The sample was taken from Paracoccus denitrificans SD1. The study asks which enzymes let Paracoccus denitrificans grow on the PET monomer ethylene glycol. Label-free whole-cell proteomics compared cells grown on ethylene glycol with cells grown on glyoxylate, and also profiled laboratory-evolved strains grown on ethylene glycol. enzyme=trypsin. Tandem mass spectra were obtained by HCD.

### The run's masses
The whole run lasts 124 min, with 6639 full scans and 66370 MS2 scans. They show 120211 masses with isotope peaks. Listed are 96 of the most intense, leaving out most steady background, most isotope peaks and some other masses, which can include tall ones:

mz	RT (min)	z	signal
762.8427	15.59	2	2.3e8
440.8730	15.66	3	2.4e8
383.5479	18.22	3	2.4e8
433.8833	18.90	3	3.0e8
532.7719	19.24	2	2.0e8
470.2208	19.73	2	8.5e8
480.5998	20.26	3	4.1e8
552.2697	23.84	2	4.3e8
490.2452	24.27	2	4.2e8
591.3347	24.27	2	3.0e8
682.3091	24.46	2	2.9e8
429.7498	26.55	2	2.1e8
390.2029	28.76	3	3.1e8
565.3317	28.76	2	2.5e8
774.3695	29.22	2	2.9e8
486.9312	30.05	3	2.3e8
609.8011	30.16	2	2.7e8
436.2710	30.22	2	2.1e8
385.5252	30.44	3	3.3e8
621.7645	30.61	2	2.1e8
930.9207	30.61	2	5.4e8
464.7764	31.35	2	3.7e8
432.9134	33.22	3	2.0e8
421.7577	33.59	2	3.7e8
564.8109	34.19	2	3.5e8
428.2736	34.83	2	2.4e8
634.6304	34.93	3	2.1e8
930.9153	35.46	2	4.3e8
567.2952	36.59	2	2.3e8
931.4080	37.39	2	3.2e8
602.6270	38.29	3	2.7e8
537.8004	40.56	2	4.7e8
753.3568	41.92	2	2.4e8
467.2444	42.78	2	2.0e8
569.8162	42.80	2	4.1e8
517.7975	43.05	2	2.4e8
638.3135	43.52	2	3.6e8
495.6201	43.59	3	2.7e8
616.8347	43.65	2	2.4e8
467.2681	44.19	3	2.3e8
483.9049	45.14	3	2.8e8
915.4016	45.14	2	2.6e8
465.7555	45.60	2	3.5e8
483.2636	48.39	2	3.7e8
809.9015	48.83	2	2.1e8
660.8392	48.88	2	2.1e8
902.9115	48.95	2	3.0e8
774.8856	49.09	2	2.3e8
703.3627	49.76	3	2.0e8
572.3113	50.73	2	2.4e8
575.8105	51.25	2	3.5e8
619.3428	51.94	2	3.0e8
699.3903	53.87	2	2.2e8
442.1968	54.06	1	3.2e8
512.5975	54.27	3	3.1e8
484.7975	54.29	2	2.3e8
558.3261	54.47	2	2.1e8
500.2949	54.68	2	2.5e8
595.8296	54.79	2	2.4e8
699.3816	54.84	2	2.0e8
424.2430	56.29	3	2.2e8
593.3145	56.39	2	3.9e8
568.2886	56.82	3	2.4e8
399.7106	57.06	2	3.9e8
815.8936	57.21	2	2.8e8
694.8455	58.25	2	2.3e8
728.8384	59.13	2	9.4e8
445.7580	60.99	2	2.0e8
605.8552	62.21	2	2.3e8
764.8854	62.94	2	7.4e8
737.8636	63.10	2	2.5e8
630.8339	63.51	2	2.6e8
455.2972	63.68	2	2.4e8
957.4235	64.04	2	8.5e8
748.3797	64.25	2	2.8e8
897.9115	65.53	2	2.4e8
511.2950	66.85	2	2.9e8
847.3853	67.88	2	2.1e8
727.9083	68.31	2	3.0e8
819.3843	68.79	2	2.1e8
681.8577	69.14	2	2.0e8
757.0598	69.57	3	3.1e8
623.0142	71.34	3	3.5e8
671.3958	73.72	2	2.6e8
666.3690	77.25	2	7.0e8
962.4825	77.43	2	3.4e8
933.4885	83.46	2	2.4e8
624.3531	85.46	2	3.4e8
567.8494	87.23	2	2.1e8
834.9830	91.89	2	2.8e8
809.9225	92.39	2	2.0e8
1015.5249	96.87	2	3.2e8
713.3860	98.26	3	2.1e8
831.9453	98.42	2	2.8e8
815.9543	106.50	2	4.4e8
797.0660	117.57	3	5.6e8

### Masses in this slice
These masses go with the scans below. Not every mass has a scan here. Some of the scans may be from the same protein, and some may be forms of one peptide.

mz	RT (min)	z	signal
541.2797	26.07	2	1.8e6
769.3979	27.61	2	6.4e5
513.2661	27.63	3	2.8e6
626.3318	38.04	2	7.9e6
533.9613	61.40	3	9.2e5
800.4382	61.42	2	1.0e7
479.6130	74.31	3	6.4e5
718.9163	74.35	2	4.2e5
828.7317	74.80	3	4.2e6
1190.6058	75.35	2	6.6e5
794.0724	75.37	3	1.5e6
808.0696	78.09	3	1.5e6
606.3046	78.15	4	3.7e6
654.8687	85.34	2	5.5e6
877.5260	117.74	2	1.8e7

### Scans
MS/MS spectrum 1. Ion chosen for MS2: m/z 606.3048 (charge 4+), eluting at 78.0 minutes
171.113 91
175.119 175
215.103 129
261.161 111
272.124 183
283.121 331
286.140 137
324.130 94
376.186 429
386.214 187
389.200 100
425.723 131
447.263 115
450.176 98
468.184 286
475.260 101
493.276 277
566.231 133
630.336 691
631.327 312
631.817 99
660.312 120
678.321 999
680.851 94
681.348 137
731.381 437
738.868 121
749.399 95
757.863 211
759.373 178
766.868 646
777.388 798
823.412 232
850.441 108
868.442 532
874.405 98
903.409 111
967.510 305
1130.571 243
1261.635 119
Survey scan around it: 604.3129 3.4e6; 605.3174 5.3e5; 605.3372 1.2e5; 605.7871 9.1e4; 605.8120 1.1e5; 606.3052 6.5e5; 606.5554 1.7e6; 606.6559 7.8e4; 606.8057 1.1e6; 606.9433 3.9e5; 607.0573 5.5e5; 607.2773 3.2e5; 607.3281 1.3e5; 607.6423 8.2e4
Fragment assignments: {"b7": 678.32, "b8": 777.39, "y5": 630.34, "y13^2": 766.87, "y7": 868.44, "y6": 731.38, "b6^2": 283.12, "y8": 967.51, "b5": 468.18, "y9": 1130.57, "y14^2": 823.41, "y13-18^2": 757.86, "y3": 386.21, "internal-GDV": 272.12, "b8-18": 759.37, "y1": 175.12, "y11^2 iso1": 681.35, "internal-IGD": 286.14, "y7-18^2": 425.72, "internal-DV": 215.10, "b7-18": 660.31, "b8^2": 389.20, "b5-18": 450.18, "y11^2": 680.85, "b3": 324.13, "internal-IG": 171.11}
Rank 1: GHEGSPLVIGDVMYVHTPFPNR 99%

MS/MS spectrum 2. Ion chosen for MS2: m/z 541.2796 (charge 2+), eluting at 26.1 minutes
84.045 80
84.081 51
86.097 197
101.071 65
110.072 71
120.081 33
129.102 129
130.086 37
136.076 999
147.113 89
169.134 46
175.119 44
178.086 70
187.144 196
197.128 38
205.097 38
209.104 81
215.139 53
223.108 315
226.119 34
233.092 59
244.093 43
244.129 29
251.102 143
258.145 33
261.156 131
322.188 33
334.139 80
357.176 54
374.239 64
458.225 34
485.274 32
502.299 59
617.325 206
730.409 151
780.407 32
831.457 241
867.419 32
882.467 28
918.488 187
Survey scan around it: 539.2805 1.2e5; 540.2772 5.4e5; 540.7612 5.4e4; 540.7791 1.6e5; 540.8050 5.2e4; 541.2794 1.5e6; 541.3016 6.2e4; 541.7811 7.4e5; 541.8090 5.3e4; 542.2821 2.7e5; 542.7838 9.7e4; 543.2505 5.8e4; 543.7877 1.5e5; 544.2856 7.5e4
Fragment assignments: {"imm(Y)": 136.08, "a2": 223.11, "y7": 831.46, "y5": 617.33, "imm(L/I)": 86.10, "internal-TL-28": 187.14, "y8": 918.49, "y6": 730.41, "b2": 251.10, "y2": 261.16, "y1-18": 129.10, "y1": 147.11, "imm(Q-17)": 84.05, "b3-18": 334.14, "imm(Q)": 101.07, "y3": 374.24, "b2-18": 233.09, "y4": 502.30, "internal-LDQ": 357.18, "internal-TL": 215.14, "imm(K-17)": 84.08, "internal-DQ": 244.09, "internal-TL-18": 197.13, "y1-17": 130.09, "internal-TLDQ": 458.23, "y4-17": 485.27, "y2-17": 244.13}
Rank 1: YSTLDQINK 99%

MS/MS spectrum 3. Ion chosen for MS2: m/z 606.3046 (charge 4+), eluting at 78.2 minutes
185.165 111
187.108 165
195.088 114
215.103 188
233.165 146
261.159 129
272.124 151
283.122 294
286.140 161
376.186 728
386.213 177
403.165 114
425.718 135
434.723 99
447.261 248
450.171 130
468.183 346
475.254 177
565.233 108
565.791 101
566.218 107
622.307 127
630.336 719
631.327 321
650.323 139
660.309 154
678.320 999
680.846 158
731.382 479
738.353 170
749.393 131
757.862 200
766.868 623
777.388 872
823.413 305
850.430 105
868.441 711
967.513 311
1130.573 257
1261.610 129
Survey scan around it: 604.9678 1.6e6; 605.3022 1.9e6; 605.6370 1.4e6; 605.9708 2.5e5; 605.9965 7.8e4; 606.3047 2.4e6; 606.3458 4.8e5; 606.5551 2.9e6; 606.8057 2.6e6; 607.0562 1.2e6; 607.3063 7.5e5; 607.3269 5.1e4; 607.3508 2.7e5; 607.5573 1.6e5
The same precursor as scan 1 and at about the same time. Recurring here: that scan's y5, y6, y7, y8, y9, y11^2, y13^2 and y14^2.
Fragment assignments: {"b7": 678.32, "b8": 777.39, "y5": 630.34, "y7": 868.44, "y13^2": 766.87, "y6": 731.38, "b5": 468.18, "y8": 967.51, "y14^2": 823.41, "b6^2": 283.12, "y9": 1130.57, "y13-18^2": 757.86, "internal-DV": 215.10, "y3": 386.21, "y8-18^2": 475.25, "y12^2": 738.35, "internal-DV-28": 187.11, "internal-IGD": 286.14, "y11^2": 680.85, "b7-18": 660.31, "internal-GDV": 272.12, "a7": 650.32, "y7-18^2": 425.72, "a8": 749.39, "b5-18": 450.17, "y10": 1261.61, "y10-18^2": 622.31, "b2": 195.09, "internal-GDVM": 403.17, "b6": 565.23, "y7-18": 850.43, "y9^2": 565.79, "y7^2": 434.72}
Rank 1: GHEGSPLVIGDVMYVHTPFPNR 99%

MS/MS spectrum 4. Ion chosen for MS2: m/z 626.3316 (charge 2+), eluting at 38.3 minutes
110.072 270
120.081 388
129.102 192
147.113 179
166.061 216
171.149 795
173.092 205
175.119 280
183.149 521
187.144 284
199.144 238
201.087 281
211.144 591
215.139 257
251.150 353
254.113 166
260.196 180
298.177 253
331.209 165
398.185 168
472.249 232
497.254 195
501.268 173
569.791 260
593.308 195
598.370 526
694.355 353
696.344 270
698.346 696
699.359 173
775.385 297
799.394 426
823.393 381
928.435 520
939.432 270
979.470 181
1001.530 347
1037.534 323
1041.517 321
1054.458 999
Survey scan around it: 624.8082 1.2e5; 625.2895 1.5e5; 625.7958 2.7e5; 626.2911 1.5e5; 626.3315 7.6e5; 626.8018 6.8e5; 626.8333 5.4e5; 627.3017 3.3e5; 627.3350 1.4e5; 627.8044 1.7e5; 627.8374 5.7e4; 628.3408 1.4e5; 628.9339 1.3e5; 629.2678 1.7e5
Fragment assignments: {"y7": 823.39, "y6": 694.36, "y9": 1037.53, "a2": 187.14, "y1": 175.12, "y10^2": 569.79, "b2": 215.14, "b3-18": 298.18, "y5": 593.31}
Rank 1: LTTLETSYAPR 95%
Probably mixed in: LPIETPEPAER (2+, m/z 626.33): b2 211.14, y4 472.25, y6 698.35, y7 799.39, y8 928.44, y9 1041.52

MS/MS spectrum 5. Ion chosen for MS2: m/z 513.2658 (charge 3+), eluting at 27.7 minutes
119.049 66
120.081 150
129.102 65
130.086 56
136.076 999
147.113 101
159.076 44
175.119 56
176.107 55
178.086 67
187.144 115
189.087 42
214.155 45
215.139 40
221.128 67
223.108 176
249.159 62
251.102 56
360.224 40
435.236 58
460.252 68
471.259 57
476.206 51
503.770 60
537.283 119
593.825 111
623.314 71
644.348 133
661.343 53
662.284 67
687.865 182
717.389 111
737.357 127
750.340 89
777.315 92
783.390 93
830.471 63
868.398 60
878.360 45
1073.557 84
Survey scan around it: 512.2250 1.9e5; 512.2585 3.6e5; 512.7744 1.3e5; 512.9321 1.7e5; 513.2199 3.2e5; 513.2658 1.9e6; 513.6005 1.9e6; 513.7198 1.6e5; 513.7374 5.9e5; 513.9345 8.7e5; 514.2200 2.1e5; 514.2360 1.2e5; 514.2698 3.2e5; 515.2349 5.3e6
Against scan 2, the neutral mass is about 456.23 Da heavier. Recurring here: scan 2's b2 and y1. Moved by the same mass: that scan's y2 to 717.39 (y6 here), y3 to 830.47 (y7 here), y5 to 1073.56 (y9 here).
Fragment assignments: {"imm(Y)": 136.08, "y12^2": 687.87, "a2": 223.11, "y11^2": 644.35, "y9^2": 537.28, "internal-TL-28": 187.14, "y6": 717.39, "y10^2": 593.83, "y1": 147.11, "y9": 1073.56, "y1-18": 129.10, "y7": 830.47, "y8-17^2": 471.26, "b2": 251.10, "y1-17": 130.09, "internal-ST": 189.09, "y3": 360.22, "internal-TL": 215.14}
Rank 1: YSTLDQINKDNVK 99%

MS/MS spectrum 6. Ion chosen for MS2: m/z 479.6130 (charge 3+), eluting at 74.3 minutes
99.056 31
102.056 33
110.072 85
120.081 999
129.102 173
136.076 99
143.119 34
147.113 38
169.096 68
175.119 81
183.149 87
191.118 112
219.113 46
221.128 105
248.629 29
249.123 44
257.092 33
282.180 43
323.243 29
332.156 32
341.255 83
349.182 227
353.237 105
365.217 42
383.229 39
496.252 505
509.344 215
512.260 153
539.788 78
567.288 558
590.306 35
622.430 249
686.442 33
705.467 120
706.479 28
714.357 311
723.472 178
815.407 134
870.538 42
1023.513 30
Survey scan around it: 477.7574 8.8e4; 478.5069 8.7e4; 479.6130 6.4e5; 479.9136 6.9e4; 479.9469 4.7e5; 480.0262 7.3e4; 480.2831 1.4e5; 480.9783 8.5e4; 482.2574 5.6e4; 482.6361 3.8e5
Fragment assignments: {"imm(F)": 120.08, "y5": 567.29, "y4": 496.25, "y6": 714.36, "b6": 622.43, "y3": 349.18, "b5": 509.34, "b7": 723.47, "y7": 815.41, "b7-18": 705.47, "internal-FA-28": 191.12, "internal-TF-28": 221.13, "b7-18^2": 353.24, "b3": 341.26, "y1": 175.12, "y10-18^2": 539.79, "internal-PA": 169.10, "internal-FA": 219.11, "internal-TF": 249.12, "internal-PAL": 282.18, "b8": 870.54, "internal-PALT": 383.23, "y3-17": 332.16, "b3-18": 323.24, "y4^2": 248.63}
Rank 1: KIVPALTFAFSSR 99%

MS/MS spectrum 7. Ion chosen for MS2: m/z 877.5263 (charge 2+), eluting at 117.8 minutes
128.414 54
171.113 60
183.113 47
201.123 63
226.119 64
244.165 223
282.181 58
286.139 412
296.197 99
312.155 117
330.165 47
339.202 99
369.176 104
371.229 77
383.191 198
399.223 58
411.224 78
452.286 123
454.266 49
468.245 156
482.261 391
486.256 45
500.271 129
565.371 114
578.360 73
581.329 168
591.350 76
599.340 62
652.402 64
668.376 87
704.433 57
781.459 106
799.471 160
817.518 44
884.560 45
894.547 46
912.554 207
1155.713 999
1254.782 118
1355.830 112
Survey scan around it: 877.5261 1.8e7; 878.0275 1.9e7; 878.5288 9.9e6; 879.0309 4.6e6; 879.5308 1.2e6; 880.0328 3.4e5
Fragment assignments: {"y10": 1155.71, "b3": 286.14, "b5-18": 482.26, "y2": 244.17, "b6-18": 581.33, "b5": 500.27, "internal-PQLL": 452.29, "y11": 1254.78, "internal-DLT-18": 312.16, "internal-PQLLL": 565.37, "y12": 1355.83, "internal-PQL": 339.20, "a4": 371.23, "y5": 591.35, "y10^2": 578.36, "internal-PQLLLS": 652.40, "internal-PQ": 226.12, "internal-TV": 201.12, "b6": 599.34, "b2": 171.11, "b4": 399.22, "y6": 704.43, "internal-DLT": 330.17, "internal-TV-18": 183.11, "y7": 817.52}
Rank 1: VADLTVPQLLLSFIPK 99%

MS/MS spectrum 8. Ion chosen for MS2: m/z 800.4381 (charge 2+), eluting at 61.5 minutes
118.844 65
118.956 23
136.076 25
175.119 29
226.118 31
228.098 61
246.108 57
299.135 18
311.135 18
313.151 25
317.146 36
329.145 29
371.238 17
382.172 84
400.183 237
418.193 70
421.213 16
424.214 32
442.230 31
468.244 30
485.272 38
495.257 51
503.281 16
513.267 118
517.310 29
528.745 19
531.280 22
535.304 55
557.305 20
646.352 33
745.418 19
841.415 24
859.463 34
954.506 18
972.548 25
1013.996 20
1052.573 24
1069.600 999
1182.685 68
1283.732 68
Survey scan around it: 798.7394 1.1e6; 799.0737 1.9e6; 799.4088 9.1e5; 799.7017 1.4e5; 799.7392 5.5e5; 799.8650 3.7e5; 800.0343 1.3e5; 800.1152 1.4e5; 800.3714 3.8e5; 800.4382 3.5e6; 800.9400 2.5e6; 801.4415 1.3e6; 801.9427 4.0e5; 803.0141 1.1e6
Fragment assignments: {"y9": 1069.60, "b5-18": 400.18, "b6-18": 513.27, "b5": 418.19, "y11": 1283.73, "y10": 1182.69, "b3-18": 228.10, "b3": 246.11, "y9^2": 535.30, "b4": 317.15, "y7": 859.46, "y5": 646.35, "y4": 517.31, "y1": 175.12, "y8": 972.55, "y9-17": 1052.57, "b6": 531.28, "y6": 745.42, "b4-18": 299.14, "a6": 503.28}
Rank 1: SSAATIPLNVEIQTR 99%

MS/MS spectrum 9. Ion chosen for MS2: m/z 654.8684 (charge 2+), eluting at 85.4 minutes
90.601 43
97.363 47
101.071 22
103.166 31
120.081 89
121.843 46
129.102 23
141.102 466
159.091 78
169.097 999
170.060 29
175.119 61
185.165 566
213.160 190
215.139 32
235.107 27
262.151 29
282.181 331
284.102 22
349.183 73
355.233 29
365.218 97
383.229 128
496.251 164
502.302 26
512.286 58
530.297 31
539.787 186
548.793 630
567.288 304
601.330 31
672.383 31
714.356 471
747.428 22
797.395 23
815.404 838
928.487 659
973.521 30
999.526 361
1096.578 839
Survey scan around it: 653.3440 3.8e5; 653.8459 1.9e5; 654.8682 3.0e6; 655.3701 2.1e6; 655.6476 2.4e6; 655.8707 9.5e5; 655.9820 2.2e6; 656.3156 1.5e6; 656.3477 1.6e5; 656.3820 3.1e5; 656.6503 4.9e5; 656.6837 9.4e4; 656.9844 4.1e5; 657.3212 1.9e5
Compared with scan 6, the neutral mass is about 128.09 Da lighter. The peaks in common include that scan's y1, y3, y4, y5, y6 and y7. Shifted by that mass: that scan's b3 to 213.16 (b2 here).
Fragment assignments: {"internal-PA": 169.10, "y10": 1096.58, "y7": 815.40, "y8": 928.49, "y10^2": 548.79, "a2": 185.17, "y6": 714.36, "internal-PA-28": 141.10, "y9": 999.53, "internal-PAL": 282.18, "y5": 567.29, "b2": 213.16, "y10-18^2": 539.79, "y4": 496.25, "internal-PALT": 383.23, "imm(F)": 120.08, "y3": 349.18, "y1": 175.12, "internal-LT": 215.14, "internal-PALTF": 530.30, "internal-PALTFA": 601.33, "y2": 262.15, "internal-FS": 235.11, "y7-18": 797.40}
Rank 1: IVPALTFAFSSR 99%

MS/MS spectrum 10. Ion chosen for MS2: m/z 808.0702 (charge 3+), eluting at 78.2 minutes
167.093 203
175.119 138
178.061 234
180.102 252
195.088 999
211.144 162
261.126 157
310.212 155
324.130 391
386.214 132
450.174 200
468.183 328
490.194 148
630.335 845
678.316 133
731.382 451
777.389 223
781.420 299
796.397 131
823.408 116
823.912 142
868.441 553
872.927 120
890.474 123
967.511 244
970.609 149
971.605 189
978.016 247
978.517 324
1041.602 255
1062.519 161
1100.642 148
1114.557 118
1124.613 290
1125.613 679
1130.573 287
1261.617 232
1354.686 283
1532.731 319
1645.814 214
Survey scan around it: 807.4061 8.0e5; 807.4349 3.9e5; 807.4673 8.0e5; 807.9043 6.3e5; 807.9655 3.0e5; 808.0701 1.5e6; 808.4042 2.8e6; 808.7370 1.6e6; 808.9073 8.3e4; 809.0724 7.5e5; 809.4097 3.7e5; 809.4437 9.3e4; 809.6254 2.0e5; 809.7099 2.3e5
The same neutral mass as scan 3, in a different charge state and at about the same time. Recurring here: scan 3's y3, y5, y6, y7, y8, y9, y10 and y14^2.
Fragment assignments: {"b2": 195.09, "y5": 630.34, "y7": 868.44, "y6": 731.38, "b3": 324.13, "b5": 468.18, "y17^2 iso1": 978.52, "y13": 1532.73, "y9": 1130.57, "y17^2": 978.02, "y8": 967.51, "y10": 1261.62, "b8": 777.39, "y14": 1645.81, "a2": 167.09, "b5-18": 450.17, "internal-PL": 211.14, "b11": 1062.52, "internal-PLV": 310.21, "y14^2 iso1": 823.91, "y1": 175.12, "b7": 678.32, "y3": 386.21, "b9": 890.47, "y20^2": 1114.56, "y14^2": 823.41}
Rank 1: GHEGSPLVIGDVMYVHTPFPNR 99%

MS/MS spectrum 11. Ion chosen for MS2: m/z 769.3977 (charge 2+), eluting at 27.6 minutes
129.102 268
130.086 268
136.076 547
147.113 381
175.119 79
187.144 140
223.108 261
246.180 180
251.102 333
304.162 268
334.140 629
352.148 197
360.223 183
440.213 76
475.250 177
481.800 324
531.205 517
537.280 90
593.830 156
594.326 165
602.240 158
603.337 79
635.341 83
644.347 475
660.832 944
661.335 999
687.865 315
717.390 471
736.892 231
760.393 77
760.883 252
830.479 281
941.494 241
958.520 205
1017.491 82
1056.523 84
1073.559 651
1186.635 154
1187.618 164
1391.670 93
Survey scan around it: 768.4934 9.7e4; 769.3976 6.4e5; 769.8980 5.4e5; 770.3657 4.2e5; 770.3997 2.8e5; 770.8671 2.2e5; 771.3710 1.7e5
The same neutral mass as scan 5, in a different charge state and at about the same time. The peaks in common include that scan's y3, y6, y7, y9, y9^2, y10^2, y11^2 and y12^2.
Fragment assignments: {"y9": 1073.56, "b3-18": 334.14, "imm(Y)": 136.08, "y11^2": 644.35, "y6": 717.39, "y1": 147.11, "b2": 251.10, "y12^2": 687.87, "y7": 830.48, "y1-17": 130.09, "y1-18": 129.10, "a2": 223.11, "precursor-17^2": 760.88, "y8-17": 941.49, "y8": 958.52, "b3": 352.15, "y3": 360.22, "y2": 246.18, "y4": 475.25, "y10^2 iso1": 594.33, "y10^2": 593.83, "y10": 1186.64, "b12": 1391.67, "y9^2": 537.28, "y9-17": 1056.52, "y11-18^2": 635.34, "y5": 603.34, "precursor-18^2": 760.39}
Rank 1: YSTLDQINKDNVK 99%

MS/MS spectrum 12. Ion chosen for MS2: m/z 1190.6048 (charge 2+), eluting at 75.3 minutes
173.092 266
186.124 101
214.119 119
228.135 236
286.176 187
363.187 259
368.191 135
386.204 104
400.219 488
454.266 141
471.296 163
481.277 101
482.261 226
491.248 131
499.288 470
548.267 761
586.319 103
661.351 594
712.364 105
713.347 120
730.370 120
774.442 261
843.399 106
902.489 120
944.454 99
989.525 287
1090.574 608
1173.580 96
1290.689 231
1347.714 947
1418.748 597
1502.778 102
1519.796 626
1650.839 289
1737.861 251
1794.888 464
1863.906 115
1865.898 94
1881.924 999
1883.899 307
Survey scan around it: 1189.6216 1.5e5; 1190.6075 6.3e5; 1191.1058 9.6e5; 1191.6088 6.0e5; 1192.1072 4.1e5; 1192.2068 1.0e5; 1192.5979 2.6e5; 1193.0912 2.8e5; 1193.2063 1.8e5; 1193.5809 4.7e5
Fragment assignments: {"y19": 1881.92, "y13": 1347.71, "y5": 548.27, "y15": 1519.80, "y10": 1090.57, "y14": 1418.75, "y6": 661.35, "b4": 400.22, "b5": 499.29, "y18": 1794.89, "y16": 1650.84, "y9": 989.53, "b2": 173.09, "y7": 774.44, "y3": 363.19, "y17": 1737.86, "internal-LN": 228.14, "y12": 1290.69, "b5-17": 482.26, "b3": 286.18, "a5": 471.30, "y4": 491.25, "b8": 730.37, "y8": 902.49, "b8-17": 713.35, "internal-NV": 214.12, "y19-18": 1863.91, "b9-18": 843.40, "b8-18": 712.36, "b6": 586.32, "y15-17": 1502.78, "b5-18": 481.28, "internal-NV-28": 186.12, "b10-18": 944.45}
Rank 1: TALNVSGSMTAGTVTSQILGQTDK 99%

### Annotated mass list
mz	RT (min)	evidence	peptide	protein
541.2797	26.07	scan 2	YSTLDQINK	xoxF
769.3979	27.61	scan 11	YSTLDQINKDNVK	xoxF
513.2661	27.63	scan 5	YSTLDQINKDNVK	xoxF
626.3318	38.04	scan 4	LTTLETSYAPR	Sodium:dicarboxylate symporter (A1B9W9)
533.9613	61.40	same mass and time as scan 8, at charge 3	SSAATIPLNVEIQTR	Sodium:dicarboxylate symporter (A1B9W9)
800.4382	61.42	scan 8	SSAATIPLNVEIQTR	Sodium:dicarboxylate symporter (A1B9W9)
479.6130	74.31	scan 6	KIVPALTFAFSSR	Sodium:dicarboxylate symporter (A1B9W9)
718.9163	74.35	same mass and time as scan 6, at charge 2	KIVPALTFAFSSR	Sodium:dicarboxylate symporter (A1B9W9)
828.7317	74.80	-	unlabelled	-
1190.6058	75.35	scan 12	TALNVSGSMTAGTVTSQILGQTDK	Sodium:dicarboxylate symporter (A1B9W9)
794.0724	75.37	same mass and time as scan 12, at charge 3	TALNVSGSMTAGTVTSQILGQTDK	Sodium:dicarboxylate symporter (A1B9W9)
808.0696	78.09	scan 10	GHEGSPLVIGDVMYVHTPFPNR	xoxF
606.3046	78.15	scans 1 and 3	GHEGSPLVIGDVMYVHTPFPNR	xoxF
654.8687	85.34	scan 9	IVPALTFAFSSR	Sodium:dicarboxylate symporter (A1B9W9)
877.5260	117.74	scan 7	VADLTVPQLLLSFIPK	Sodium:dicarboxylate symporter (A1B9W9)

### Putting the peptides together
- Scans 1, 2, 3, 5, 10 and 11: 3 peptides of Putative dehydrogenase XoxF (xoxF, P29968). These scans cover residues 47-59 and 74-95 of its 600 residues.
- Scans 4, 6, 7, 8, 9 and 12: 6 peptides of Sodium:dicarboxylate symporter (Pden_4249, A1B9W9). These scans cover residues 146-172, 294-321 and 425-448 of its 462 residues.